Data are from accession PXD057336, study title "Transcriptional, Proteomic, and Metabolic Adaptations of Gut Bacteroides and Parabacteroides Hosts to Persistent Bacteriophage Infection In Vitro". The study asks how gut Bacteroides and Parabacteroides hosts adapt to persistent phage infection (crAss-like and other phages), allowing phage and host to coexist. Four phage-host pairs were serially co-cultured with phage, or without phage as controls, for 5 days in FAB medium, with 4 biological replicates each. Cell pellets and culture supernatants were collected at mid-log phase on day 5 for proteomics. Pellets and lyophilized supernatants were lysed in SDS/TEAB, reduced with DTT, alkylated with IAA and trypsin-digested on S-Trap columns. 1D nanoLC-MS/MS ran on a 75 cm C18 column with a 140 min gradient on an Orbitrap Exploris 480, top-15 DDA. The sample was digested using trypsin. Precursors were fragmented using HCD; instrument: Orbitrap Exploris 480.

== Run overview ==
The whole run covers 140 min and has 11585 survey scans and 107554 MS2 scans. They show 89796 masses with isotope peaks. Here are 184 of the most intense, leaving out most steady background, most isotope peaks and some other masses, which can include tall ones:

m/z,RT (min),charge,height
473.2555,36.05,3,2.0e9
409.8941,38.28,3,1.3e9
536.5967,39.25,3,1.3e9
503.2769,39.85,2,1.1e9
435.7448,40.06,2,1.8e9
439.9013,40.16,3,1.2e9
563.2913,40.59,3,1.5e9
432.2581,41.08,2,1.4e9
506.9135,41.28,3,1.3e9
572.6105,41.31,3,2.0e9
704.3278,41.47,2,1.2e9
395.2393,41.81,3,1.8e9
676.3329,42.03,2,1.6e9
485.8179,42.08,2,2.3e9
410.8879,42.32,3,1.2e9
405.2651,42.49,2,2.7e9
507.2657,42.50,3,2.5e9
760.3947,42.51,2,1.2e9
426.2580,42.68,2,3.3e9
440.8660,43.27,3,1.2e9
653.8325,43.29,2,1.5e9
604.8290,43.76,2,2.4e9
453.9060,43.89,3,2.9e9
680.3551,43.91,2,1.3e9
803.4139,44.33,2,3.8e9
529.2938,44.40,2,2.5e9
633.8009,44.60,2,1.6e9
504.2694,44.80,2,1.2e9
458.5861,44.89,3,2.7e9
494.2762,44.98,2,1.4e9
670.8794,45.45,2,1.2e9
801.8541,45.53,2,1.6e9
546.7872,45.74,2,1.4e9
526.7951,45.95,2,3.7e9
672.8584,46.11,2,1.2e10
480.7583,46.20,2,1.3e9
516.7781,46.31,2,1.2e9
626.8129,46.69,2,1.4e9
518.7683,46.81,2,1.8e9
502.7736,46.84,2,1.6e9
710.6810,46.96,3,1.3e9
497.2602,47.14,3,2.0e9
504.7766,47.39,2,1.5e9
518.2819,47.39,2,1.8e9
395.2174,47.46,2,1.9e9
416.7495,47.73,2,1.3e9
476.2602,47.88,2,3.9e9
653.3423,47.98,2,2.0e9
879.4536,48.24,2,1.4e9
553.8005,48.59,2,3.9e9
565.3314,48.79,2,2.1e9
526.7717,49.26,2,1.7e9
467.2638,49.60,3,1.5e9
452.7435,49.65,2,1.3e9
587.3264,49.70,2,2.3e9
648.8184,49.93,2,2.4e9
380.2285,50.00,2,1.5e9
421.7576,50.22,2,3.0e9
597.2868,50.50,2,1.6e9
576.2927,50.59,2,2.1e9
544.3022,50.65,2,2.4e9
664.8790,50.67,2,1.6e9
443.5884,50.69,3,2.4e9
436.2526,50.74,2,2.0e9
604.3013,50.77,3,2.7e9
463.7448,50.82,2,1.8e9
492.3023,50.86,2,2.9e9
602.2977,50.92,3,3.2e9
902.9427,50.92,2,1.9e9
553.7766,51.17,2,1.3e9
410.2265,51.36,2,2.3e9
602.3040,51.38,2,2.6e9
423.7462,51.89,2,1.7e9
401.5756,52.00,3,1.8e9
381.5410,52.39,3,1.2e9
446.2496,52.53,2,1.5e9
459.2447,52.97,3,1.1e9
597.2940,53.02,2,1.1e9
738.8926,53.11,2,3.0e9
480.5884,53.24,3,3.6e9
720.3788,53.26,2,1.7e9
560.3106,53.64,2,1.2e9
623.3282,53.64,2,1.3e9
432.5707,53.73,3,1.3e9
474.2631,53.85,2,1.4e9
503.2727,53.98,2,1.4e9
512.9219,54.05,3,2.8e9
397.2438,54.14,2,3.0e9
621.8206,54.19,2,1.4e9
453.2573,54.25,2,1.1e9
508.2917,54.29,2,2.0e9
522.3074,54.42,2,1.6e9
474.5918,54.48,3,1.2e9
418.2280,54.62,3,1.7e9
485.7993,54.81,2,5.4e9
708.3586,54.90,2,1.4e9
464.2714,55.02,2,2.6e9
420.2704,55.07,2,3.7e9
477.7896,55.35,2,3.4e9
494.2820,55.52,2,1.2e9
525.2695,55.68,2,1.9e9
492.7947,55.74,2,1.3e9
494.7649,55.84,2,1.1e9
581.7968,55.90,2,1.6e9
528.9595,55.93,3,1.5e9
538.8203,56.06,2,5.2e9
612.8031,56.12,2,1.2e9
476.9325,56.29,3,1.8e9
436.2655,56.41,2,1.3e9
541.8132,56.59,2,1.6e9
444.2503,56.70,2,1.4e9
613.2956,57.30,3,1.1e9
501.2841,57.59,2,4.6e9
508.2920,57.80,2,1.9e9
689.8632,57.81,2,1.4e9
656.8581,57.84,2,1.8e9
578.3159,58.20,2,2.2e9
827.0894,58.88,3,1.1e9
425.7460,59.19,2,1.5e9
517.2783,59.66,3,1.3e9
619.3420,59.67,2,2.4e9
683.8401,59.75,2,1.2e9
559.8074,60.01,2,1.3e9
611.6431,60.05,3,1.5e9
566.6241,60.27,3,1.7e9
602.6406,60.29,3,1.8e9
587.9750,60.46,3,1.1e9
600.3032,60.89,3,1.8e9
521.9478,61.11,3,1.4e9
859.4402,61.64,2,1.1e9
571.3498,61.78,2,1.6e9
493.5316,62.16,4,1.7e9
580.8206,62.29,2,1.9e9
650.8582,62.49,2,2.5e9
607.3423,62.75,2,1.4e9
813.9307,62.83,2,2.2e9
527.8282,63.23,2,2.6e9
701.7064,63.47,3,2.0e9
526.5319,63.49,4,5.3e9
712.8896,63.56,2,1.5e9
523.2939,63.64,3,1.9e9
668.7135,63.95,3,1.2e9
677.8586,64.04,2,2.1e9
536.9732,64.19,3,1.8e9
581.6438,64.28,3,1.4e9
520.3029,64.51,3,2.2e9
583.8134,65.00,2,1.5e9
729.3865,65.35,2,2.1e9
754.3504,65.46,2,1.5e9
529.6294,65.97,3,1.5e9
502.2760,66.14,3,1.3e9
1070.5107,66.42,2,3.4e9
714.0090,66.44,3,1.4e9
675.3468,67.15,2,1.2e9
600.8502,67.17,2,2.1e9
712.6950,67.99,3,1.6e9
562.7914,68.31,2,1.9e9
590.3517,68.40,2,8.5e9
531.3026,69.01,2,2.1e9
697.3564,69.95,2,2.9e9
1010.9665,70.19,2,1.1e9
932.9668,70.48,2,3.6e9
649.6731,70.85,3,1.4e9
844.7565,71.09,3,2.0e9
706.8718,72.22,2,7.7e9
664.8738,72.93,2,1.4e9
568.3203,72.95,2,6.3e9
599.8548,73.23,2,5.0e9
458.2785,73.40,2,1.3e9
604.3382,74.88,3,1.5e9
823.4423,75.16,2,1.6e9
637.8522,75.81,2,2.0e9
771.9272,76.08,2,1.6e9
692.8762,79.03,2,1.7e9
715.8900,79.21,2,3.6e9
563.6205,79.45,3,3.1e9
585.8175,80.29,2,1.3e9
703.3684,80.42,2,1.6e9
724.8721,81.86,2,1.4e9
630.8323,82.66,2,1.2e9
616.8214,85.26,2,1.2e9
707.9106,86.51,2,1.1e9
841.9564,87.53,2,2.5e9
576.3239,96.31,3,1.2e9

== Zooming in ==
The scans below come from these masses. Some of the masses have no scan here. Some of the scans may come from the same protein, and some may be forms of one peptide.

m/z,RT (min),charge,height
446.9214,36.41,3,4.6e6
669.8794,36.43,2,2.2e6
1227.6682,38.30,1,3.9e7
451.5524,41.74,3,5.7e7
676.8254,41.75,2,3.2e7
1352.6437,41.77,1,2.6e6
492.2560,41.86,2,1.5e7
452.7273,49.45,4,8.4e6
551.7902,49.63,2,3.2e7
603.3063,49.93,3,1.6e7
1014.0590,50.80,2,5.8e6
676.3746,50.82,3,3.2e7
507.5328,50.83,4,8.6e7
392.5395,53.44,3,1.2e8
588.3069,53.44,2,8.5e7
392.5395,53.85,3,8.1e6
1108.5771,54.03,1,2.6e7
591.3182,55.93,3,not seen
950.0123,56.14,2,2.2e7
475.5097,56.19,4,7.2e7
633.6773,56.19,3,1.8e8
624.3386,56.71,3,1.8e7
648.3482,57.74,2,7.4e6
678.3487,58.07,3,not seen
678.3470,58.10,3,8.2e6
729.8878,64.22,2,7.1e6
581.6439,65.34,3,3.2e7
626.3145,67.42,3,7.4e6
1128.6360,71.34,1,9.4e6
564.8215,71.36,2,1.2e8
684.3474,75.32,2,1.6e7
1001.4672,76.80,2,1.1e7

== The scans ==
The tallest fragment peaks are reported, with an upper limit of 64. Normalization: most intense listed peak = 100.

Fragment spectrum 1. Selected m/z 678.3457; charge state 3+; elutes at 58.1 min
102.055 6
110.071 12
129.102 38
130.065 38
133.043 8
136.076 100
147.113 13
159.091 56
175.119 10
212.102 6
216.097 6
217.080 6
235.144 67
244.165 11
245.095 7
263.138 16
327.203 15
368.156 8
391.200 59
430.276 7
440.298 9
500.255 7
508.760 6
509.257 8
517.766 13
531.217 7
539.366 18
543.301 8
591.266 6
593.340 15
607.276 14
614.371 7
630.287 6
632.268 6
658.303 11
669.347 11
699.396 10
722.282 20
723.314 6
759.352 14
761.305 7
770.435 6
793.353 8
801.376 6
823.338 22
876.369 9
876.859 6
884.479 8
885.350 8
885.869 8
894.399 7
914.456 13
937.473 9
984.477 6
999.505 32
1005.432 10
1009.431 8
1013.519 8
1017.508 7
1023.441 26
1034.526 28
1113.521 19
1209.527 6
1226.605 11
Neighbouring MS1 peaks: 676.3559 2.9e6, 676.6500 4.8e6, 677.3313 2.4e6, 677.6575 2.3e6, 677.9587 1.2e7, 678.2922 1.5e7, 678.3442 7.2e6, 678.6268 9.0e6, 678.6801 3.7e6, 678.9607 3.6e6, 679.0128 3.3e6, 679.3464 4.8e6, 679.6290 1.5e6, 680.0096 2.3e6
Putative IDs: {"RIAVVC[+57.0215]ANDPNTEYAIAR": "99%"}
Source protein: Phosphate butyryltransferase (DWX27_17875, A0A3E4L2J8, Bacteroides intestinalis)
Assigned peaks: [(102.055, "immonium E"), (133.043, "immonium C(cam)"), (136.076, "immonium Y"), (175.119, "y1"), (430.276, "y4"), (440.298, "b4"), (500.255, "b9(2+)"), (508.760, "y9-18(2+)"), (509.257, "y9-17(2+)"), (517.766, "y9(2+)"), (539.366, "b5"), (593.340, "y5"), (699.396, "b6"), (770.435, "b7"), (884.479, "b8"), (937.473, "y8"), (999.505, "b9"), (1017.508, "y9-17"), (1034.526, "y9")]
Probable second peptide in the scan: YVETHYTEWTDTDPM[+15.9949]K (3+, m/z 677.96): y1 147.113, b2 263.138, y3 391.200, y5 607.276, b5 630.287, b6 793.353, b7 894.399, y8 1009.431, b8 1023.441, b9 1209.527

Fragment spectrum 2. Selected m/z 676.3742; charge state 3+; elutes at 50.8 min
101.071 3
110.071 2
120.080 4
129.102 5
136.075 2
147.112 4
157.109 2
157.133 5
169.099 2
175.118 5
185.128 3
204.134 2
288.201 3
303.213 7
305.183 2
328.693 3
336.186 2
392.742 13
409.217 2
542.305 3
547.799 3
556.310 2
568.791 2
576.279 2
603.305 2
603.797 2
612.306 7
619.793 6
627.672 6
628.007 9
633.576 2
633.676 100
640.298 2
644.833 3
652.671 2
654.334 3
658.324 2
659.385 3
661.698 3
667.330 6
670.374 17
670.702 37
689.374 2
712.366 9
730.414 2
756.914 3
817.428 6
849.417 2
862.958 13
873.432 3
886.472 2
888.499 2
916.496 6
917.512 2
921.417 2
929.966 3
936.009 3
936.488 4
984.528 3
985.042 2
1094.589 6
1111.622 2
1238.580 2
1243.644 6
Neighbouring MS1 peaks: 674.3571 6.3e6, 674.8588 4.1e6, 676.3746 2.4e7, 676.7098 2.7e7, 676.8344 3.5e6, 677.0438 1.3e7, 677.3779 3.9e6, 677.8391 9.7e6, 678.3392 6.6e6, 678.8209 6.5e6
Putative IDs: {"RVGGATFQVPTEIRPDRK": "99%"}
Source protein: Small ribosomal subunit protein uS7 (rpsG, Q8A473, Bacteroides thetaiotaomicron)
Assigned peaks: [(101.071, "immonium Q"), (120.080, "b2-17(2+)"), (129.102, "y1-18"), (147.112, "y1"), (303.213, "y2"), (336.186, "b7-18(2+)"), (392.742, "y6(2+)"), (409.217, "b8(2+)"), (542.305, "b6"), (547.799, "y9-17(2+)"), (556.310, "y9(2+)"), (670.374, "precursor-18(3+)"), (670.702, "precursor-17(3+)"), (689.374, "b7"), (756.914, "b14(2+)"), (817.428, "b8"), (862.958, "b16(2+)"), (886.472, "y16(2+)"), (888.499, "a9"), (916.496, "b9"), (936.009, "y17(2+)"), (1094.589, "y9-17"), (1111.622, "y9"), (1243.644, "b12")]

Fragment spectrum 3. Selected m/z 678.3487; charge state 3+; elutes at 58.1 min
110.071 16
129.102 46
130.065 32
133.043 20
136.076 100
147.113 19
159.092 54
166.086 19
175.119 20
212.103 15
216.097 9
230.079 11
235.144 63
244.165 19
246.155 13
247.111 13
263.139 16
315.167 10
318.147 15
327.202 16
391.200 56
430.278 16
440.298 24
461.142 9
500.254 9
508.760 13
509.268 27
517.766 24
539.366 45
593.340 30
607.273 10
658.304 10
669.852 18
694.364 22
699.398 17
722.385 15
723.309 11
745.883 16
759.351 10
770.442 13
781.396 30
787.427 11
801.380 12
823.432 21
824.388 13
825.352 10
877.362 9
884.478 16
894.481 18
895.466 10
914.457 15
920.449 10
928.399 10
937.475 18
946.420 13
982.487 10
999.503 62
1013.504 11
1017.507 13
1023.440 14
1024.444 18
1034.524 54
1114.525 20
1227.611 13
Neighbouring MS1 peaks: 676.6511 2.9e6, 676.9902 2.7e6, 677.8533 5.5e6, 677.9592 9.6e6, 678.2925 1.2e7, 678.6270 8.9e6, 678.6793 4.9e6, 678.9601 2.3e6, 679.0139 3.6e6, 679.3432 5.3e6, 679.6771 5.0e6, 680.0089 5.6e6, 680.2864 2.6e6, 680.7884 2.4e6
The same precursor as scan 1 and at about the same time. The peaks in common include scan 1's b9, b9(2+), y1, y4, y5, y8, y9 and y9(2+).
Putative IDs: {"RIAVVC[+57.0215]ANDPNTEYAIAR": "99%"}
Source protein: Phosphate butyryltransferase (DWX27_17875, A0A3E4L2J8, Bacteroides intestinalis)
Assigned peaks: [(133.043, "immonium C(cam)"), (136.076, "immonium Y"), (175.119, "y1"), (212.103, "internal PN"), (216.097, "internal NT"), (230.079, "internal ND"), (246.155, "y2"), (430.278, "y4"), (440.298, "b4"), (461.142, "internal C[+57.0215]AND"), (500.254, "b9(2+)"), (508.760, "y9-18(2+)"), (517.766, "y9(2+)"), (539.366, "b5"), (593.340, "y5"), (699.398, "b6"), (722.385, "y6"), (770.442, "b7"), (823.432, "y7"), (884.478, "b8"), (920.449, "y8-17"), (937.475, "y8"), (982.487, "b9-17"), (999.503, "b9"), (1017.507, "y9-17"), (1034.524, "y9")]
Probable second peptide in the scan: VM[+15.9949]AVEPTDSPVLSGGAPGAHK (3+, m/z 679.34): y1 147.113, b2 247.111, b3 318.147, y8 694.364, y9 781.396, y10 894.481, b9 946.420

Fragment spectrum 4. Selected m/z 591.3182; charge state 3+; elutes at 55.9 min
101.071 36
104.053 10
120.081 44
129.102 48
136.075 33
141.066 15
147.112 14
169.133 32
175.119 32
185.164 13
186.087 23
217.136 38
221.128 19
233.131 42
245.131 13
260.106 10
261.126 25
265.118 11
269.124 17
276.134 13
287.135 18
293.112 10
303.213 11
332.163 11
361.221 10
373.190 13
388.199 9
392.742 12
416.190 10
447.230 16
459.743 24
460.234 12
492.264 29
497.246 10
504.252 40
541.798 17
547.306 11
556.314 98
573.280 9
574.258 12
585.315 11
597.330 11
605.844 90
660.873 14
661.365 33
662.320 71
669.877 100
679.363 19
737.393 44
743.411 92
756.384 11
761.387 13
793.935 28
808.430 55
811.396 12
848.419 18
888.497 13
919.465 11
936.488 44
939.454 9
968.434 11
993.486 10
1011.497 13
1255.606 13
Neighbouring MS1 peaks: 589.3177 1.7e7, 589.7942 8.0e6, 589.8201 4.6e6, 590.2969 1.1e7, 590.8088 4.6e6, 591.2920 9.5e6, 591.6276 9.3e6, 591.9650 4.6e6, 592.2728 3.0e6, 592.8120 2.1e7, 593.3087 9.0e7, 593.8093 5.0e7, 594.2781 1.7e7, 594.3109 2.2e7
Compared with scan 2, this peptide measures about 255.17 Da lighter. Shared peaks include scan 2's y1, y2, y6(2+) and y9(2+). Shifted by that mass: scan 2's b6 to 287.135 (b4 here).
Putative IDs: {"GGATFQVPTEIRPDRK": "99%"}
Source protein: Small ribosomal subunit protein uS7 (rpsG, Q8A473, Bacteroides thetaiotaomicron)
Assigned peaks: [(101.071, "immonium Q"), (120.081, "immonium F"), (129.102, "y1-18"), (147.112, "y1"), (186.087, "b3"), (269.124, "b4-18"), (287.135, "b4"), (303.213, "y2"), (392.742, "y6(2+)"), (416.190, "b5-18"), (547.306, "y9-18(2+)"), (556.314, "y9(2+)"), (585.315, "precursor-18(3+)"), (597.330, "y10-17(2+)"), (605.844, "y10(2+)"), (660.873, "y11-18(2+)"), (661.365, "y11-17(2+)"), (669.877, "y11(2+)"), (743.411, "y12(2+)"), (793.935, "y13(2+)")]

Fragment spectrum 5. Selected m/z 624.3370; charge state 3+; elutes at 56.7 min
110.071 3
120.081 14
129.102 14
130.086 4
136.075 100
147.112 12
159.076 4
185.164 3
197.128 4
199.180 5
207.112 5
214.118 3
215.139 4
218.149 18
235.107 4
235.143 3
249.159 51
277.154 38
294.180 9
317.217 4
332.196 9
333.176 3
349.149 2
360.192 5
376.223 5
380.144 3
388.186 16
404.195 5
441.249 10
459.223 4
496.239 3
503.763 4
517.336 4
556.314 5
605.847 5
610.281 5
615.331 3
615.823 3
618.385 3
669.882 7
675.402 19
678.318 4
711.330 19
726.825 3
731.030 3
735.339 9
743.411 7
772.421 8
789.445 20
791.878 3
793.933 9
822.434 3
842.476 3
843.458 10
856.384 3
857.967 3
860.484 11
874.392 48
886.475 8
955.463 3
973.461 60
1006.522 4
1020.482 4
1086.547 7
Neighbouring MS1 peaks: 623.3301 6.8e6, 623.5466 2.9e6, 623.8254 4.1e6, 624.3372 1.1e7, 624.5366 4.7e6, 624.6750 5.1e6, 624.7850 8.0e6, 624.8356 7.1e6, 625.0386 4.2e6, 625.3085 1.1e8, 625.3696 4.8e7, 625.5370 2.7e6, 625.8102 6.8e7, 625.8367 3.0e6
Relative to scan 4, this peptide measures about 99.06 Da heavier. Recurring here: that scan's y1, y9(2+), y10(2+), y11(2+), y12(2+) and y13(2+).
Putative IDs: {"VGGATFQVPTEIRPDRK": "90%"}
Source protein: Small ribosomal subunit protein uS7 (rpsG, Q8A473, Bacteroides thetaiotaomicron)
Assigned peaks: [(120.081, "immonium F"), (129.102, "a2"), (130.086, "y1-17"), (147.112, "y1"), (214.118, "b3"), (556.314, "y9(2+)"), (605.847, "y10(2+)"), (669.882, "y11(2+)"), (743.411, "y12(2+)"), (793.933, "y13(2+)"), (857.967, "y15(2+)"), (886.475, "y16(2+)")]
Probable second peptide in the scan: YLVYTNYDAK (2+, m/z 625.31): y2 218.149, b2 277.154, y3 333.176, b3 376.223, y4 496.239, y5 610.281, y6 711.330, y7 874.392, y8 973.461, y9 1086.547

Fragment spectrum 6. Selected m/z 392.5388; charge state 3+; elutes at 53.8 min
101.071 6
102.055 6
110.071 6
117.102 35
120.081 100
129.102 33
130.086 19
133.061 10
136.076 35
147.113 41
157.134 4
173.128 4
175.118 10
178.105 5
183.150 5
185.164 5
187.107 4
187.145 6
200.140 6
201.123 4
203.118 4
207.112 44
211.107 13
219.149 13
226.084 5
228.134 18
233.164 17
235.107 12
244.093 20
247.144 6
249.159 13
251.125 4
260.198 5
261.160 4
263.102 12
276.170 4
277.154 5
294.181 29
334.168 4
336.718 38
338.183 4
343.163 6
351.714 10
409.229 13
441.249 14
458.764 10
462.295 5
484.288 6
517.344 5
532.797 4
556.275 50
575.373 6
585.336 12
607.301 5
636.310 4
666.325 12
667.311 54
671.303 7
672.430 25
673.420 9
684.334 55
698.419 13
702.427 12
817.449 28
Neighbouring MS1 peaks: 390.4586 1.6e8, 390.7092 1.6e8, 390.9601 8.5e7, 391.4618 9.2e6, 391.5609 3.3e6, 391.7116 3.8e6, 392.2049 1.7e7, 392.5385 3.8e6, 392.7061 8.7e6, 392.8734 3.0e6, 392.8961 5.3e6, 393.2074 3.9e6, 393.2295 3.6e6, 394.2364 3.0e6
Putative IDs: {"SFDQLTSHLK": "99%"}
Source protein: Phosphate butyryltransferase (DWX27_17875, A0A3E4L2J8, Bacteroides intestinalis)
Assigned peaks: [(101.071, "immonium Q"), (110.071, "immonium H"), (120.081, "immonium F"), (129.102, "y1-18"), (130.086, "y1-17"), (147.113, "y1"), (207.112, "a2"), (235.107, "b2"), (260.198, "y2"), (338.183, "internal SHL"), (484.288, "y4"), (585.336, "y5"), (698.419, "y6")]

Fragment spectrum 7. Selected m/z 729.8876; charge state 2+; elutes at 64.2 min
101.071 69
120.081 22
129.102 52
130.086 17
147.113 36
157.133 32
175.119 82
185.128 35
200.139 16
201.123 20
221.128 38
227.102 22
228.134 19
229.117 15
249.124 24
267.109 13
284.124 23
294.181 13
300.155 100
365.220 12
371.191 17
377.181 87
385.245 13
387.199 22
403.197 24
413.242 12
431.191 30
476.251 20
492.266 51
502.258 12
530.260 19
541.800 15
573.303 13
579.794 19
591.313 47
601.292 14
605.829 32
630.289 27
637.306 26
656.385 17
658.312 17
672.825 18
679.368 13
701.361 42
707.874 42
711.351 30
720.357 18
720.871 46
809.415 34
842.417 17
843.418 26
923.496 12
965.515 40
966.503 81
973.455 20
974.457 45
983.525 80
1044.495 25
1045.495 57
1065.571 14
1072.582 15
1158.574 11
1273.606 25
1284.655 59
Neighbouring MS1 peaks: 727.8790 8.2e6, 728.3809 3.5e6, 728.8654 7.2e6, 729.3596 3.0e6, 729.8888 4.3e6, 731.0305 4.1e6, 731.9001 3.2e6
Putative IDs: {"TFQVPTEIRPDR": "99%"}
Source protein: Small ribosomal subunit protein uS7 (rpsG, Q8A473, Bacteroides thetaiotaomicron)
Assigned peaks: [(101.071, "immonium Q"), (120.081, "immonium F"), (175.119, "y1"), (221.128, "a2"), (249.124, "b2"), (377.181, "b3"), (387.199, "y3"), (476.251, "b4"), (492.266, "y8(2+)"), (541.800, "y9(2+)"), (573.303, "b5"), (605.829, "y10(2+)"), (656.385, "y5"), (679.368, "y11(2+)"), (965.515, "y8-18"), (966.503, "y8-17"), (983.525, "y8"), (1065.571, "y9-17"), (1072.582, "b9"), (1284.655, "b11")]

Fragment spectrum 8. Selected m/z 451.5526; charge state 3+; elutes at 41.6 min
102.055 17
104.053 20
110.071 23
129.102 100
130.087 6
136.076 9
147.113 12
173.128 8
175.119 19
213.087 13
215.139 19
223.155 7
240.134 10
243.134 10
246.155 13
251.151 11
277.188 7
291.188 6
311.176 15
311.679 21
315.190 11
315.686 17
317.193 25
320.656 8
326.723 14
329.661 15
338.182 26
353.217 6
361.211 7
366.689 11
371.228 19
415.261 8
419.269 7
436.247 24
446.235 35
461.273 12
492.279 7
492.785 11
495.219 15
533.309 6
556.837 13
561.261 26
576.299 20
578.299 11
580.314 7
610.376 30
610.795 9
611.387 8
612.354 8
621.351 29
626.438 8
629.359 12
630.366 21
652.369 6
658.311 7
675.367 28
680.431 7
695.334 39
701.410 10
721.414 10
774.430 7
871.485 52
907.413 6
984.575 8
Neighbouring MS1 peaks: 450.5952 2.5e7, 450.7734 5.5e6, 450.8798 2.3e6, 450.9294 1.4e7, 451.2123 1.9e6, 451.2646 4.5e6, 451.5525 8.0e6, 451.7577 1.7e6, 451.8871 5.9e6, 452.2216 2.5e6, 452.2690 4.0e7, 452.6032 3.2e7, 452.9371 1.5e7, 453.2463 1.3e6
Putative IDs: {"TVHIEDPDEAAR": "99%"}
Source protein: Phosphate butyryltransferase (DWX27_17875, A0A3E4L2J8, Bacteroides intestinalis)
Assigned peaks: [(102.055, "immonium E"), (110.071, "immonium H"), (173.128, "a2"), (175.119, "y1"), (246.155, "y2"), (317.193, "y3"), (320.656, "y6-18(2+)"), (329.661, "y6(2+)"), (338.182, "b3"), (446.235, "y4"), (495.219, "internal HIED"), (561.261, "y5"), (658.311, "y6"), (695.334, "b6"), (907.413, "b8")]
Probable second peptide in the scan: IEKLPVVDKEGK (3+, m/z 452.27): y1 147.113, b2 243.134, b3 371.228, y4 461.273, y5 576.299, y6 675.367, b6 680.431, y7 774.430, y8 871.485, y9 984.575

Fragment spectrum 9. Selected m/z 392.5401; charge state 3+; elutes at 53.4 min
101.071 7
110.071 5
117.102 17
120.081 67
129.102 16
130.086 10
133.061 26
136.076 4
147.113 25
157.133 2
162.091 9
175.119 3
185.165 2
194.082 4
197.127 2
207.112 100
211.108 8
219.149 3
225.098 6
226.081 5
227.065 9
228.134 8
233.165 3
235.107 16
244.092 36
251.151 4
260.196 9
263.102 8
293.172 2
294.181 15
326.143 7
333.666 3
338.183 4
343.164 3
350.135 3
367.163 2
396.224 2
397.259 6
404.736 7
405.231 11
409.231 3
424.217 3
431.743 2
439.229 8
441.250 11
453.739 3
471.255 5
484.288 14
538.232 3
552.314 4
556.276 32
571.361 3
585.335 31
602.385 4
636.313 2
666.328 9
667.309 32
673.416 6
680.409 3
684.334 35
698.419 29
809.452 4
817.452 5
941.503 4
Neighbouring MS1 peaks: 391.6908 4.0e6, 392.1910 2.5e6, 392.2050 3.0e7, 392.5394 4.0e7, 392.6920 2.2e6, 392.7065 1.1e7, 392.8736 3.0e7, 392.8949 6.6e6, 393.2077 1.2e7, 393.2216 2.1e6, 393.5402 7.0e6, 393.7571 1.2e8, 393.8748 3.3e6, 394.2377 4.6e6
Same precursor as scan 6 and at about the same time. Recurring here: scan 6's b2, y1, y2, y4, y5 and y6.
Putative IDs: {"SFDQLTSHLK": "99%"}
Source protein: Phosphate butyryltransferase (DWX27_17875, A0A3E4L2J8, Bacteroides intestinalis)
Assigned peaks: [(101.071, "immonium Q"), (110.071, "immonium H"), (120.081, "immonium F"), (129.102, "y1-18"), (130.086, "y1-17"), (147.113, "y1"), (207.112, "a2"), (225.098, "internal SH"), (235.107, "b2"), (244.092, "internal DQ"), (251.151, "internal HL"), (260.196, "y2"), (263.102, "internal FD"), (293.172, "y5(2+)"), (326.143, "internal TSH"), (338.183, "internal SHL"), (350.135, "b3"), (397.259, "y3"), (404.736, "y7-18(2+)"), (405.231, "y7-17(2+)"), (439.229, "internal LTSH"), (471.255, "y8(2+)"), (484.288, "y4"), (585.335, "y5"), (680.409, "y6-18"), (698.419, "y6"), (809.452, "y7-17"), (941.503, "y8")]

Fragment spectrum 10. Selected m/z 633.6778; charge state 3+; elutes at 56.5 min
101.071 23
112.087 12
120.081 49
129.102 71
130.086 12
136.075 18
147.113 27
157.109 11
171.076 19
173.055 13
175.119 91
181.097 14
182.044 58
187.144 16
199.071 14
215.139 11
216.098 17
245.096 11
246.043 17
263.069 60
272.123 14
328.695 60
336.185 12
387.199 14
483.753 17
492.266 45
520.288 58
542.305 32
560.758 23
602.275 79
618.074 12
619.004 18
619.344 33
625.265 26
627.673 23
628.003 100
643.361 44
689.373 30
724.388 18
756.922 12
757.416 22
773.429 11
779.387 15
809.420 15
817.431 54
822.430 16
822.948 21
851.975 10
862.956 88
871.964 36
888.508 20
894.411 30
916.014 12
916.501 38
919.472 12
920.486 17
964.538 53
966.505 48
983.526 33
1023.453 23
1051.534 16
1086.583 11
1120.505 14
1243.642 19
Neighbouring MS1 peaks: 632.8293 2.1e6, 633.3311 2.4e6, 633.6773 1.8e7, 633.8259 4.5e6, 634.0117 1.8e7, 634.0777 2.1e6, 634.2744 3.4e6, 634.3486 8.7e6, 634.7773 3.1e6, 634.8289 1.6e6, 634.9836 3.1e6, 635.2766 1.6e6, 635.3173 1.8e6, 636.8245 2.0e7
Against scan 2, this peptide measures about 128.09 Da lighter. The peaks in common include that scan's b6, b7, b8, b9, b12, b14(2+) and b16(2+). Shifted by that mass, divided by the ion's charge: that scan's y2 to 175.119 (y1 here), y6(2+) to 328.695 (y5(2+) here), y9 to 983.526 (y8 here), y9(2+) to 492.266 (y8(2+) here), y16(2+) to 822.430 (y15(2+) here).
Putative IDs: {"RVGGATFQVPTEIRPDR": "99%"}
Source protein: Small ribosomal subunit protein uS7 (rpsG, Q8A473, Bacteroides thetaiotaomicron)
Assigned peaks: [(101.071, "immonium Q"), (112.087, "immonium R-17"), (120.081, "b2-17(2+)"), (157.109, "y1-18"), (175.119, "y1"), (328.695, "y5(2+)"), (336.185, "b7-18(2+)"), (387.199, "y3"), (483.753, "y8-17(2+)"), (492.266, "y8(2+)"), (542.305, "b6"), (627.673, "precursor-18(3+)"), (628.003, "precursor-17(3+)"), (689.373, "b7"), (756.922, "b14(2+)"), (757.416, "b14(2+) M+1"), (817.431, "b8"), (822.430, "y15(2+)"), (862.956, "b16(2+)"), (871.964, "y16(2+)"), (888.508, "a9"), (916.501, "b9"), (966.505, "y8-17"), (983.526, "y8"), (1243.642, "b12")]

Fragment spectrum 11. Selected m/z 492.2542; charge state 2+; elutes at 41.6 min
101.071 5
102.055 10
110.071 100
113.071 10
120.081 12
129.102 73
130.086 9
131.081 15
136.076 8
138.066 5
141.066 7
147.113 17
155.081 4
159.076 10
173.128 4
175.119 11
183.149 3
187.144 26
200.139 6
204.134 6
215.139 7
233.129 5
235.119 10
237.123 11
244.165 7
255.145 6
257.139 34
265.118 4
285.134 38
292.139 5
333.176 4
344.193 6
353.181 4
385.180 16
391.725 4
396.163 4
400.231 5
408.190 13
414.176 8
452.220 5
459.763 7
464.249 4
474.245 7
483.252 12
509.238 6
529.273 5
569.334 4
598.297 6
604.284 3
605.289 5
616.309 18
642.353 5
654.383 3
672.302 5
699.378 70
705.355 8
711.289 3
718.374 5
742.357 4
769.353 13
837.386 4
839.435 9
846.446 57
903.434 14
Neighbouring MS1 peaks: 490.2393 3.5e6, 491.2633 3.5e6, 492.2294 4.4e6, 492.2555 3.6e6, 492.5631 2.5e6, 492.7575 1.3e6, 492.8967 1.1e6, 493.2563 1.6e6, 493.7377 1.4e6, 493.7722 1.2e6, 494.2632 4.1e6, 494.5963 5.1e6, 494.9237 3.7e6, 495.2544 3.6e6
Putative IDs: {"HFGIEQPR": "99%"}
Source protein: Phosphate butyryltransferase (DWX27_17875, A0A3E4L2J8, Bacteroides intestinalis)
Assigned peaks: [(101.071, "immonium Q"), (102.055, "immonium E"), (110.071, "immonium H"), (120.081, "immonium F"), (175.119, "y1"), (255.145, "y2-17"), (257.139, "a2"), (285.134, "b2"), (400.231, "y3"), (483.252, "precursor-18(2+)"), (529.273, "y4"), (642.353, "y5"), (699.378, "y6"), (846.446, "y7")]

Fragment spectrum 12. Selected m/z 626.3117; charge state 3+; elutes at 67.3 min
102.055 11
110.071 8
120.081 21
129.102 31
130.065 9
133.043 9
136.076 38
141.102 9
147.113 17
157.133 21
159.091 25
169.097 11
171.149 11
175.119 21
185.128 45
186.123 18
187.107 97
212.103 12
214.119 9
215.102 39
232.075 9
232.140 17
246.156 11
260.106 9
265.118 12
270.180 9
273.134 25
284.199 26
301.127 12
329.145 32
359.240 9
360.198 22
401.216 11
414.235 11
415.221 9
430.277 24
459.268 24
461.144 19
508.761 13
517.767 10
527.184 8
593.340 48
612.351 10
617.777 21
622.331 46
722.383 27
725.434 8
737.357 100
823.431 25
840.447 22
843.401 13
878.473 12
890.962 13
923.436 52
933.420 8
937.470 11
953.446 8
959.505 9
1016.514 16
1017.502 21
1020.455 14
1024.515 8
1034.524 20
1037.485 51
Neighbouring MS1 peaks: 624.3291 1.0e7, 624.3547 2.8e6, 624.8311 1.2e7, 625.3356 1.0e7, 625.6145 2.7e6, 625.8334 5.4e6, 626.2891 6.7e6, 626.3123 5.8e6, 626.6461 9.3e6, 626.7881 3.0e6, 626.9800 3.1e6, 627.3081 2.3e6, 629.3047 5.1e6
Compared with scan 1, this peptide measures about 156.10 Da lighter. Shared peaks include scan 1's y1, y4, y5, y8, y9 and y9(2+). Shifted by that mass: that scan's b4 to 284.199 (b3 here), b9 to 843.401 (b8 here).
Putative IDs: {"IAVVC[+57.0215]ANDPNTEYAIAR": "99%"}
Source protein: Phosphate butyryltransferase (DWX27_17875, A0A3E4L2J8, Bacteroides intestinalis)
Assigned peaks: [(102.055, "immonium E"), (133.043, "immonium C(cam)"), (136.076, "immonium Y"), (157.133, "a2"), (175.119, "y1"), (185.128, "b2"), (246.156, "y2"), (270.180, "internal AVV"), (284.199, "b3"), (359.240, "y3"), (430.277, "y4"), (461.144, "internal C[+57.0215]AND"), (508.761, "y9-18(2+)"), (517.767, "y9(2+)"), (593.340, "y5"), (722.383, "y6"), (823.431, "y7"), (843.401, "b8"), (923.436, "b9-17"), (937.470, "y8"), (1016.514, "y9-18"), (1017.502, "y9-17"), (1034.524, "y9")]
Probable second peptide in the scan: DVNWDYVQGR (2+, m/z 626.29): b2 215.102, y2 232.140, b3 329.145, y3 360.198, y4 459.268, y5 622.331, y6 737.357, y8 1037.485

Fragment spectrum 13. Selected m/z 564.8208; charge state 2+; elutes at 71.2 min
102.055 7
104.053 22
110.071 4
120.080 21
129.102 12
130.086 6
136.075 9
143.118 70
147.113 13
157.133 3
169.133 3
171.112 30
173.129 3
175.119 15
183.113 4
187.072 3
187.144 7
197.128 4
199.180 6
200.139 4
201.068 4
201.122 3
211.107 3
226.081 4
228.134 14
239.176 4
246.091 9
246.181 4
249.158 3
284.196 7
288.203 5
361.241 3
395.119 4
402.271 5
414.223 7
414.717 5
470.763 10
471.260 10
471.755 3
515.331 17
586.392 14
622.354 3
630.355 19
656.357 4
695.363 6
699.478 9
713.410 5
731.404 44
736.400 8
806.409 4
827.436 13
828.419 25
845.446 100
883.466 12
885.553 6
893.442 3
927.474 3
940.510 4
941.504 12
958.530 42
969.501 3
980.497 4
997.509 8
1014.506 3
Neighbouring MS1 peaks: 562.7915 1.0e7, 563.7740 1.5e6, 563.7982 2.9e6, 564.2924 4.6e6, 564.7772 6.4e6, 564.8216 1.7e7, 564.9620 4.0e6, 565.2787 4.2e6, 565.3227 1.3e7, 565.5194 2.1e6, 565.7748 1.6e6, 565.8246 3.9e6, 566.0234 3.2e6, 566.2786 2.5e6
Putative IDs: {"GIINTDNLLR": "99%"}
Source protein: Phosphate butyryltransferase (DWX27_17875, A0A3E4L2J8, Bacteroides intestinalis)
Assigned peaks: [(143.118, "a2"), (171.112, "b2"), (175.119, "y1"), (200.139, "internal IN-28"), (228.134, "internal IN"), (284.196, "b3"), (288.203, "y2"), (414.223, "y7-18(2+)"), (414.717, "y7-17(2+)"), (470.763, "y8-18(2+)"), (471.260, "y8-17(2+)"), (515.331, "y4"), (630.355, "y5"), (731.404, "y6"), (827.436, "y7-18"), (828.419, "y7-17"), (845.446, "y7"), (941.504, "y8-17"), (958.530, "y8")]
Probable second peptide in the scan: MNFNNFTIK (2+, m/z 564.77): y1 147.113, b2 246.091, y3 361.241, y5 622.354, y6 736.400, y7 883.466, y8 997.509

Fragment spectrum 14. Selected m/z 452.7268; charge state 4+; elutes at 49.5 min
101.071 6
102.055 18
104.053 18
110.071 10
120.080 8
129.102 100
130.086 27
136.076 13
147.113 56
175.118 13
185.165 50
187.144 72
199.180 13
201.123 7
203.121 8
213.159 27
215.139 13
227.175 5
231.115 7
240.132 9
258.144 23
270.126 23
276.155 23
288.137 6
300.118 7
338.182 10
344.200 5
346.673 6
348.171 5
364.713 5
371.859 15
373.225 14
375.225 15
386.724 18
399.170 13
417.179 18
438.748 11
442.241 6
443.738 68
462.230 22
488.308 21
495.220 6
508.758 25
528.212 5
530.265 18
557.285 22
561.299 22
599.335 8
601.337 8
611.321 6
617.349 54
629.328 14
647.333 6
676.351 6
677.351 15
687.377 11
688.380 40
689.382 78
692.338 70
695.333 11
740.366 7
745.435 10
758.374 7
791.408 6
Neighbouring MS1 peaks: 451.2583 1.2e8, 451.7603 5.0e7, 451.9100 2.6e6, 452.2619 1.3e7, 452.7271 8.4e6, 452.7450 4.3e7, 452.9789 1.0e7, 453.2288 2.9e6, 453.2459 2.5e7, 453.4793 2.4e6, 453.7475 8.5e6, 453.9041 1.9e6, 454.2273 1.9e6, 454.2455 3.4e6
Relative to scan 8, the neutral mass is about 455.24 Da heavier. Shared peaks include that scan's b3, b6 and y1. Shifted by that mass, divided by the ion's charge: that scan's y6(2+) to 557.285 (y10(2+) here).
Putative IDs: {"TVHIEDPDEAAREAVR": "90%"}
Source protein: Phosphate butyryltransferase (DWX27_17875, A0A3E4L2J8, Bacteroides intestinalis)
Assigned peaks: [(102.055, "immonium E"), (110.071, "immonium H"), (175.118, "y1"), (201.123, "b2"), (338.182, "b3"), (348.171, "b6(2+)"), (371.859, "y10(3+)"), (386.724, "y7(2+)"), (442.241, "y8-18(2+)"), (508.758, "y9(2+)"), (557.285, "y10(2+)"), (695.333, "b6")]

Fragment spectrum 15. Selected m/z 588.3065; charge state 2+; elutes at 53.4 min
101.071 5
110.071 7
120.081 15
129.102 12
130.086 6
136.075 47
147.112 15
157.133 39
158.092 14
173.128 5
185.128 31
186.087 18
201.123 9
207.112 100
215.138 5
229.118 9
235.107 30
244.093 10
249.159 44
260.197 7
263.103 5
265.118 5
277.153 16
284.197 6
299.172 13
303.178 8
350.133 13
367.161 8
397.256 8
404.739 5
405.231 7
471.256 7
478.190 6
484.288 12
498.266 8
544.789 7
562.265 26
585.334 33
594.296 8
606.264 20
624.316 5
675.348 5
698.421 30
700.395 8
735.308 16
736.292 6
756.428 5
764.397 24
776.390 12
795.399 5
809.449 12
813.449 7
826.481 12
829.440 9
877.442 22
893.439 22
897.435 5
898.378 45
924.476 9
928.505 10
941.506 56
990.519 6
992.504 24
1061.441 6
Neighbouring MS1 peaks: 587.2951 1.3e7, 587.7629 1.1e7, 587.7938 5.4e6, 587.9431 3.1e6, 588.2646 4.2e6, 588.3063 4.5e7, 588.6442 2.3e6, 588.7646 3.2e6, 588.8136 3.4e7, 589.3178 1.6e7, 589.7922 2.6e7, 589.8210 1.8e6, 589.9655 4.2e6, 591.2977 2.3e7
Same neutral mass as scan 9, in a different charge state and at about the same time. Shared peaks include that scan's y1, y2, y3, y4, y5, y6, y8 and y8(2+).
Putative IDs: {"SFDQLTSHLK": "99%"}
Source protein: Phosphate butyryltransferase (DWX27_17875, A0A3E4L2J8, Bacteroides intestinalis)
Assigned peaks: [(101.071, "immonium Q"), (110.071, "immonium H"), (120.081, "immonium F"), (129.102, "y1-18"), (130.086, "y1-17"), (147.112, "y1"), (207.112, "a2"), (235.107, "b2"), (260.197, "y2"), (350.133, "b3"), (397.256, "y3"), (404.739, "y7-18(2+)"), (405.231, "y7-17(2+)"), (471.256, "y8(2+)"), (478.190, "b4"), (484.288, "y4"), (544.789, "y9(2+)"), (585.334, "y5"), (698.421, "y6"), (809.449, "y7-17"), (826.481, "y7"), (924.476, "y8-17"), (941.506, "y8")]
Probable second peptide in the scan: AIVEGINM[+15.9949]VSK (2+, m/z 588.82): b2 185.128, b3 284.197, y7 764.397, y8 893.439, y9 992.504

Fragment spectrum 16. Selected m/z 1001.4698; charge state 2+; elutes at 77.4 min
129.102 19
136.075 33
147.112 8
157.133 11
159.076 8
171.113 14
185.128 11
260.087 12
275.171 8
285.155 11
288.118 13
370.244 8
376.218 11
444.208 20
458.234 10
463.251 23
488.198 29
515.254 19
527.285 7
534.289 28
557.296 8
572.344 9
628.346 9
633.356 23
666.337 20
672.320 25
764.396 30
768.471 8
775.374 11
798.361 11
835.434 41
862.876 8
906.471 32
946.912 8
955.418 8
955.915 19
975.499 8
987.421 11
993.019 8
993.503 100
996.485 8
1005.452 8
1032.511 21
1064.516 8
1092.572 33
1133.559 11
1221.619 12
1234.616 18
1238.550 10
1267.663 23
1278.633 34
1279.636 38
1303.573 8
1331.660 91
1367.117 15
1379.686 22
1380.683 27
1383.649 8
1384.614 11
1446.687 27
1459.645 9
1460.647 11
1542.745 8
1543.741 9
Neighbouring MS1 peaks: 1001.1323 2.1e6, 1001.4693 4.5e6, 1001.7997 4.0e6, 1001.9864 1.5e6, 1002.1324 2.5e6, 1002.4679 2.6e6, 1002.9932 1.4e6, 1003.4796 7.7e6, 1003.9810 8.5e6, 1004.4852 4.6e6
Putative IDs: unidentified
A peptide near this m/z would explain some peaks: IGVGAENC[+57.0215]ADKESGAYTGEVSAAMVASTGAK (3+, m/z 1001.13): y1 147.112, b2 171.113, y3 275.171, y4 376.218, y5 463.251, b6 527.285, y6 534.289, y7 633.356, y8 764.396, y9 835.434, y10 906.471, b10 987.421, y11 993.503, y12 1092.572, y13 1221.619, y14 1278.633, y15 1379.686, b15 1459.645, y16 1542.745

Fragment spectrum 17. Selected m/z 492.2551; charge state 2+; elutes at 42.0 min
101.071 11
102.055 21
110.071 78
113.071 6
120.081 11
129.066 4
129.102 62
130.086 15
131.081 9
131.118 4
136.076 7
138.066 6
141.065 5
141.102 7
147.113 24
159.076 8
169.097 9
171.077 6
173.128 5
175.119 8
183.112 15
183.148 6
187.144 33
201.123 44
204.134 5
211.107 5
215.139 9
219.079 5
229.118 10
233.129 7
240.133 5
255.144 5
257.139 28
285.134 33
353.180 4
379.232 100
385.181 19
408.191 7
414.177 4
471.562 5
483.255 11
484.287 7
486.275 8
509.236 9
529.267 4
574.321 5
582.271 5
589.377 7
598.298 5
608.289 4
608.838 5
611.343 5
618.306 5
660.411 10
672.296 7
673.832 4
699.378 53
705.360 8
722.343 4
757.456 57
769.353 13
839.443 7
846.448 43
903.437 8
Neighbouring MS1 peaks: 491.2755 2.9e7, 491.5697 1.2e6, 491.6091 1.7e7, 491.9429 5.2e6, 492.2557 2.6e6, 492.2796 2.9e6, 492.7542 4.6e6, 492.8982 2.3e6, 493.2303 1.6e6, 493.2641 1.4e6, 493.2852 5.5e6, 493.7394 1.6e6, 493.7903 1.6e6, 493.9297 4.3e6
Same precursor as scan 11 and at about the same time. Shared peaks include scan 11's b2, y1, y4, y6 and y7.
Putative IDs: {"HFGIEQPR": "99%"}
Source protein: Phosphate butyryltransferase (DWX27_17875, A0A3E4L2J8, Bacteroides intestinalis)
Assigned peaks: [(101.071, "immonium Q"), (102.055, "immonium E"), (110.071, "immonium H"), (120.081, "immonium F"), (175.119, "y1"), (255.144, "y2-17"), (257.139, "a2"), (285.134, "b2"), (483.255, "precursor-18(2+)"), (529.267, "y4"), (699.378, "y6"), (846.448, "y7")]

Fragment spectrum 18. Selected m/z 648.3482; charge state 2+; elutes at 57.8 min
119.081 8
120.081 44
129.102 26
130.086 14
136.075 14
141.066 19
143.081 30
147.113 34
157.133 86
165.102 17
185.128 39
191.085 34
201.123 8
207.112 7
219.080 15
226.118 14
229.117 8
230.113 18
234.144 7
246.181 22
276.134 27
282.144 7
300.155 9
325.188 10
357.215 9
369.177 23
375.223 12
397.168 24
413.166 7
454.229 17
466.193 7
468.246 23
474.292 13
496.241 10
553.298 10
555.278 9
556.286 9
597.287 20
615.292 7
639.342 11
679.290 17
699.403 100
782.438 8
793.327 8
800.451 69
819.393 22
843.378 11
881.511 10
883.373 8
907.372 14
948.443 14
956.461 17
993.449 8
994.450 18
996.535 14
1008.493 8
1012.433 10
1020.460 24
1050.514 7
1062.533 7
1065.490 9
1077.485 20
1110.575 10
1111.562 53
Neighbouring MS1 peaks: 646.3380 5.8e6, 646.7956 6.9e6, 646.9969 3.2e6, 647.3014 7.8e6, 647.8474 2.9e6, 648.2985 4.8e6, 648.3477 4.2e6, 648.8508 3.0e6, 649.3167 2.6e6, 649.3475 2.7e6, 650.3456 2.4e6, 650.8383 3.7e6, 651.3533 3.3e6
Putative IDs: {"ALDN[-17.0265]VTPQVEVK": "75%", "something else": "25%"}
Source protein: Small ribosomal subunit protein uS7 (rpsG, Q8A473, Bacteroides thetaiotaomicron), if the peptide is right
Assigned peaks: [(129.102, "y1-18"), (130.086, "y1-17"), (147.113, "y1"), (157.133, "a2"), (185.128, "b2"), (201.123, "internal VT"), (226.118, "internal PQ"), (229.117, "internal LD"), (246.181, "y2"), (282.144, "b3-18"), (300.155, "b3"), (325.188, "internal PQV"), (357.215, "y3-18"), (369.177, "a4"), (375.223, "y3"), (397.168, "b4"), (413.166, "internal DN[-17.0265]VT"), (454.229, "internal PQVE"), (468.246, "a5"), (474.292, "y4"), (496.241, "b5"), (553.298, "internal PQVEV"), (556.286, "y10(2+)"), (597.287, "b6"), (639.342, "precursor-18(2+)"), (699.403, "y6"), (782.438, "y7-18"), (800.451, "y7"), (881.511, "y8-18"), (996.535, "y9"), (1050.514, "b10"), (1111.562, "y10")]

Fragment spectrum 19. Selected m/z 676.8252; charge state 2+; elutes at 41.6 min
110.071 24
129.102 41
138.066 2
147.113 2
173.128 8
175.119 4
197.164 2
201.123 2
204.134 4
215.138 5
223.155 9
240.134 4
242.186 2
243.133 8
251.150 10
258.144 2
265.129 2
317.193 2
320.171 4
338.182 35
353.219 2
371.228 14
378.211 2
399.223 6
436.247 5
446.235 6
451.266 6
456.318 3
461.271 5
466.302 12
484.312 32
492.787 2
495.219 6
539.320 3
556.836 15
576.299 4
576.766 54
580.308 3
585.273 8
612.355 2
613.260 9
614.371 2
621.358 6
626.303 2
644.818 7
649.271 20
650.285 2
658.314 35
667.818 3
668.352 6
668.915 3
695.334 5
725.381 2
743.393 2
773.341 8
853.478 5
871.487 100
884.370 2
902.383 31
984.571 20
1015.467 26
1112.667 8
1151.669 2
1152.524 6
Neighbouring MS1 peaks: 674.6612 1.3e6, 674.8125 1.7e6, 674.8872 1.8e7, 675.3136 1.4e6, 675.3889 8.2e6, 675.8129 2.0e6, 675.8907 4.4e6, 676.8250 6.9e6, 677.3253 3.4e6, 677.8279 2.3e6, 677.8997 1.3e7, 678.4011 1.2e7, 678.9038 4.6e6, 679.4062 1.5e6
Same neutral mass as scan 8, at another charge and at about the same time. Shared peaks include that scan's b3, b6, y1, y3, y4 and y6.
Putative IDs: {"TVHIEDPDEAAR": "99%"}
Source protein: Phosphate butyryltransferase (DWX27_17875, A0A3E4L2J8, Bacteroides intestinalis)
Assigned peaks: [(110.071, "immonium H"), (173.128, "a2"), (175.119, "y1"), (201.123, "b2"), (317.193, "y3"), (320.171, "b3-18"), (338.182, "b3"), (446.235, "y4"), (451.266, "b4"), (495.219, "internal HIED"), (576.766, "y10(2+)"), (580.308, "b5"), (626.303, "y11(2+)"), (658.314, "y6"), (667.818, "precursor-18(2+)"), (695.334, "b6"), (773.341, "y7"), (884.370, "y8-18"), (902.383, "y8"), (1015.467, "y9"), (1152.524, "y10")]

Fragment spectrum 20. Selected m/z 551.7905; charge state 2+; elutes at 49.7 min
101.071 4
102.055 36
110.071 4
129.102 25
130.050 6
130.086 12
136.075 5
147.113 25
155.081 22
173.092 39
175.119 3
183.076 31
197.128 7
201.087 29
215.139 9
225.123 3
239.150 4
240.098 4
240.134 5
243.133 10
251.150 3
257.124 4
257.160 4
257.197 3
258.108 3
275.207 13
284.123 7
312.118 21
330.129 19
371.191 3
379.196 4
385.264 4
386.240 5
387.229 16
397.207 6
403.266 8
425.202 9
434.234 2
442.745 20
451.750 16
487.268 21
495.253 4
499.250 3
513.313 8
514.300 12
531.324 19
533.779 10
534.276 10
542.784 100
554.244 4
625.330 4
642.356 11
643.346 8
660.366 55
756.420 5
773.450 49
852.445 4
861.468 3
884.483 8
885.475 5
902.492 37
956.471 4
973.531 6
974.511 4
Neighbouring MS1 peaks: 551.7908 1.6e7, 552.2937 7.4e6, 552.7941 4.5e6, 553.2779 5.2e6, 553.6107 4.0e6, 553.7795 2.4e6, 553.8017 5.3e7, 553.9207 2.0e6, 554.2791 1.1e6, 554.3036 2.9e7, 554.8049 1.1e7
Putative IDs: {"EAEQAKIEGK": "55%", "something else": "45%"}
Assigned peaks: [(101.071, "immonium Q"), (102.055, "a1"), (129.102, "y1-18"), (130.086, "y1-17"), (147.113, "y1"), (173.092, "a2"), (183.076, "b2-18"), (201.087, "b2"), (215.139, "internal IE-28"), (225.123, "internal IE-18"), (240.098, "internal EQ-18"), (243.133, "internal IE"), (258.108, "internal EQ"), (312.118, "b3-18"), (330.129, "b3"), (387.229, "y7(2+)"), (442.745, "y8-18(2+)"), (451.750, "y8(2+)"), (487.268, "y9(2+)"), (542.784, "precursor-18(2+)"), (756.420, "y7-17"), (773.450, "y7"), (884.483, "y8-18"), (902.492, "y8"), (956.471, "b9"), (973.531, "y9")]

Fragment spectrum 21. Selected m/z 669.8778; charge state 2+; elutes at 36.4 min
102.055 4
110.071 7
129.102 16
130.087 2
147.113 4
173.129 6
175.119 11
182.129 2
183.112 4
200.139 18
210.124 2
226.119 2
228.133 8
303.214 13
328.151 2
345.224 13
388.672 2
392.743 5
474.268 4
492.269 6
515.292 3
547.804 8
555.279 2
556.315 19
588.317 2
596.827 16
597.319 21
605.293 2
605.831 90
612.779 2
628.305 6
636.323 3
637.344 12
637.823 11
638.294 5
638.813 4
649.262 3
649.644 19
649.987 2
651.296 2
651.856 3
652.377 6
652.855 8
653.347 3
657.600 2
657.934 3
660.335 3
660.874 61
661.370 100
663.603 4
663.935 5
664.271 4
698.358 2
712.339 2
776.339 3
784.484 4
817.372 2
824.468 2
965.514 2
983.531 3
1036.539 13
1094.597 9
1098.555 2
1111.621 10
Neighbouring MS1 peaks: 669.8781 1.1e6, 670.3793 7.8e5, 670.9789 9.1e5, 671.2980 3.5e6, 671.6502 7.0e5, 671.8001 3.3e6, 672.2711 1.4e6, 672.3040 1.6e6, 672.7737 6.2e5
Against scan 4, this peptide measures about 433.19 Da lighter. Recurring here: scan 4's y1, y2, y6(2+) and y9(2+).
Putative IDs: {"QVPTEIRPDRK": "98%"}
Source protein: Small ribosomal subunit protein uS7 (rpsG, Q8A473, Bacteroides thetaiotaomicron)
Assigned peaks: [(102.055, "immonium E"), (129.102, "y1-18"), (130.087, "y1-17"), (147.113, "y1"), (200.139, "a2"), (210.124, "b2-18"), (228.133, "b2"), (303.214, "y2"), (328.151, "internal PTE"), (392.743, "y6(2+)"), (515.292, "y4"), (547.804, "y9-17(2+)"), (555.279, "b5"), (556.315, "y9(2+)"), (588.317, "b10-17(2+)"), (596.827, "b10(2+)"), (660.874, "precursor-18(2+)"), (661.370, "precursor-17(2+)"), (784.484, "y6"), (824.468, "b7"), (1036.539, "b9"), (1094.597, "y9-17"), (1111.621, "y9")]

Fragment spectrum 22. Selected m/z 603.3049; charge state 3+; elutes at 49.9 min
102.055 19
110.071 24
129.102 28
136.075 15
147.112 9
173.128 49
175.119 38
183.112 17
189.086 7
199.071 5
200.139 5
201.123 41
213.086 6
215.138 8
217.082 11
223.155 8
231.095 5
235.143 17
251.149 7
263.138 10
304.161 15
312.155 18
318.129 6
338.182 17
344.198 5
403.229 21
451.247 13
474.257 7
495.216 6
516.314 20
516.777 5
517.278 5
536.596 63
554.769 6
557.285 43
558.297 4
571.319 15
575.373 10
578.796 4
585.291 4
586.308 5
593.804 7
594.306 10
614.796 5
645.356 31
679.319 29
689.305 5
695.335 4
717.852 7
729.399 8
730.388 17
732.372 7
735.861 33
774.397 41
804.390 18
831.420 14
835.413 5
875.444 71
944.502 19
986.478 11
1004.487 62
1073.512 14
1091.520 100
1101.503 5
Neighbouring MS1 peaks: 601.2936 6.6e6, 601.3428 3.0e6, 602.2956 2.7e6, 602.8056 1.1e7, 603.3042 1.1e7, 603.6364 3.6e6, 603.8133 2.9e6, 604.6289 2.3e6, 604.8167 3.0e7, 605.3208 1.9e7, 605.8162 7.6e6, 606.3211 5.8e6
Same neutral mass as scan 14, at another charge and at about the same time. Recurring here: scan 14's b2, b3, b6, y1 and y10(2+).
Putative IDs: {"TVHIEDPDEAAREAVR": "90%"}
Source protein: Phosphate butyryltransferase (DWX27_17875, A0A3E4L2J8, Bacteroides intestinalis)
Assigned peaks: [(102.055, "immonium E"), (110.071, "immonium H"), (173.128, "a2"), (175.119, "y1"), (183.112, "b2-18"), (201.123, "b2"), (338.182, "b3"), (451.247, "y8(2+)"), (495.216, "internal HIED"), (536.596, "y14(3+)"), (557.285, "y10(2+)"), (614.796, "y11(2+)"), (679.319, "y12(2+)"), (695.335, "b6"), (735.861, "y13(2+)"), (804.390, "y14(2+)")]
Probable second peptide in the scan: ISETEELVER (2+, m/z 602.81): y2 304.161, y3 403.229, y4 516.314, y5 645.356, y6 774.397, y7 875.444, y8 1004.487, y9 1091.520

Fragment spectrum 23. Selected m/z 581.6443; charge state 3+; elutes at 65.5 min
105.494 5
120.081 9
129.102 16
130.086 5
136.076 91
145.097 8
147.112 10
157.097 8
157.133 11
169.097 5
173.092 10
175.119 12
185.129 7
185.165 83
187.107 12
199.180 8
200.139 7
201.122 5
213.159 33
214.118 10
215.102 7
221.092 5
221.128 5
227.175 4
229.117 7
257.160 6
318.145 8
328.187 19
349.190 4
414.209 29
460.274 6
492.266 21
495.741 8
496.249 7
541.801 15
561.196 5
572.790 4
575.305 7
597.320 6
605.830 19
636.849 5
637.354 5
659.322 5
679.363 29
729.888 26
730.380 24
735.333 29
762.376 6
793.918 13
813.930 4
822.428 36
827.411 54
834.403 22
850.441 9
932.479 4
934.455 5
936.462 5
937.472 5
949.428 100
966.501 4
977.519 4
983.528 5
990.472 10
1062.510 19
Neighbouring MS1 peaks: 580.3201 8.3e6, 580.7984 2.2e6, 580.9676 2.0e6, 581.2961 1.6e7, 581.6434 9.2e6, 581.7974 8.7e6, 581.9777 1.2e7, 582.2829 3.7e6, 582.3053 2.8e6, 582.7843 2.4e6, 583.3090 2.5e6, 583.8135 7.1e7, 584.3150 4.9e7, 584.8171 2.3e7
Relative to scan 5, the neutral mass is about 128.08 Da lighter. Shared peaks include that scan's b3. Shifted by that mass, divided by the ion's charge: that scan's y9(2+) to 492.266 (y8(2+) here), y10(2+) to 541.801 (y9(2+) here), y11(2+) to 605.830 (y10(2+) here), y12(2+) to 679.363 (y11(2+) here), y13(2+) to 729.888 (y12(2+) here).
Putative IDs: {"VGGATFQVPTEIRPDR": "99%"}
Source protein: Small ribosomal subunit protein uS7 (rpsG, Q8A473, Bacteroides thetaiotaomicron)
Assigned peaks: [(120.081, "immonium F"), (129.102, "a2"), (157.097, "b2"), (175.119, "y1"), (214.118, "b3"), (492.266, "y8(2+)"), (541.801, "y9(2+)"), (597.320, "y10-17(2+)"), (605.830, "y10(2+)"), (679.363, "y11(2+)"), (729.888, "y12(2+)"), (793.918, "y14(2+)"), (822.428, "y15(2+)"), (966.501, "y8-17"), (983.528, "y8")]
Probable second peptide in the scan: VLDVC[+57.0215]DALEK (2+, m/z 581.29): y1 147.112, b2 213.159, b3 328.187, y4 460.274, y5 575.305, y6 735.333, y7 834.403, y8 949.428, y9 1062.510

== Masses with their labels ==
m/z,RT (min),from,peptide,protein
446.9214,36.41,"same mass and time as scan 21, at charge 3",QVPTEIRPDRK,rpsG
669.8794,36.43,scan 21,QVPTEIRPDRK,rpsG
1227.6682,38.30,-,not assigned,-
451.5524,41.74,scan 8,TVHIEDPDEAAR,Phosphate butyryltransferase (A0A3E4L2J8)
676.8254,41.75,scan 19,TVHIEDPDEAAR,Phosphate butyryltransferase (A0A3E4L2J8)
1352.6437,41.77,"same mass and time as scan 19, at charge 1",TVHIEDPDEAAR,Phosphate butyryltransferase (A0A3E4L2J8)
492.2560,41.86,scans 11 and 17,HFGIEQPR,Phosphate butyryltransferase (A0A3E4L2J8)
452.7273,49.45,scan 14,TVHIEDPDEAAREAVR,Phosphate butyryltransferase (A0A3E4L2J8)
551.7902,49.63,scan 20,EAEQAKIEGK (uncertain),-
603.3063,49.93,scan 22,TVHIEDPDEAAREAVR,Phosphate butyryltransferase (A0A3E4L2J8)
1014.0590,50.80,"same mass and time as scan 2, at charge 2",RVGGATFQVPTEIRPDRK,rpsG
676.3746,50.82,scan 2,RVGGATFQVPTEIRPDRK,rpsG
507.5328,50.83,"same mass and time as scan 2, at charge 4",RVGGATFQVPTEIRPDRK,rpsG
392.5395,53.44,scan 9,SFDQLTSHLK,Phosphate butyryltransferase (A0A3E4L2J8)
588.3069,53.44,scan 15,SFDQLTSHLK,Phosphate butyryltransferase (A0A3E4L2J8)
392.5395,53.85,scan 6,SFDQLTSHLK,Phosphate butyryltransferase (A0A3E4L2J8)
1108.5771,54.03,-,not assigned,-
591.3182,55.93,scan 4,GGATFQVPTEIRPDRK,rpsG
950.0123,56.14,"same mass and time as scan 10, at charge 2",RVGGATFQVPTEIRPDR,rpsG
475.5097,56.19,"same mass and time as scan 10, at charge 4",RVGGATFQVPTEIRPDR,rpsG
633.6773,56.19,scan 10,RVGGATFQVPTEIRPDR,rpsG
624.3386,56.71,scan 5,VGGATFQVPTEIRPDRK,rpsG
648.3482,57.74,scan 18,ALDN[-17.0265]VTPQVEVK (uncertain),"rpsG, if the peptide is right"
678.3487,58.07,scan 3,RIAVVC[+57.0215]ANDPNTEYAIAR,Phosphate butyryltransferase (A0A3E4L2J8)
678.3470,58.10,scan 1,RIAVVC[+57.0215]ANDPNTEYAIAR,Phosphate butyryltransferase (A0A3E4L2J8)
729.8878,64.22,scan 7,TFQVPTEIRPDR,rpsG
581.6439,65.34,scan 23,VGGATFQVPTEIRPDR,rpsG
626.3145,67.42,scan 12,IAVVC[+57.0215]ANDPNTEYAIAR,Phosphate butyryltransferase (A0A3E4L2J8)
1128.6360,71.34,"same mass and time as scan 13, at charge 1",GIINTDNLLR,Phosphate butyryltransferase (A0A3E4L2J8)
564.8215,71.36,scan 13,GIINTDNLLR,Phosphate butyryltransferase (A0A3E4L2J8)
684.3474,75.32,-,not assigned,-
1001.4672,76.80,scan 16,not assigned,-

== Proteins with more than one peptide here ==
- Scans 1, 3, 6, 8, 9, 11, 12, 13, 14, 15, 17, 19 and 22: 7 peptides of Phosphate butyryltransferase (DWX27_17875, A0A3E4L2J8, Bacteroides intestinalis). These scans cover residues 6-15, 22-39, 72-87, 100-109 and 169-176 of its 304 residues.
- Scans 2, 4, 5, 7, 10, 21 and 23: 7 peptides of Small ribosomal subunit protein uS7 (rpsG, Q8A473, Bacteroides thetaiotaomicron). These scans cover residues 81-98 of its 158 residues. Scan 18 may belong here too.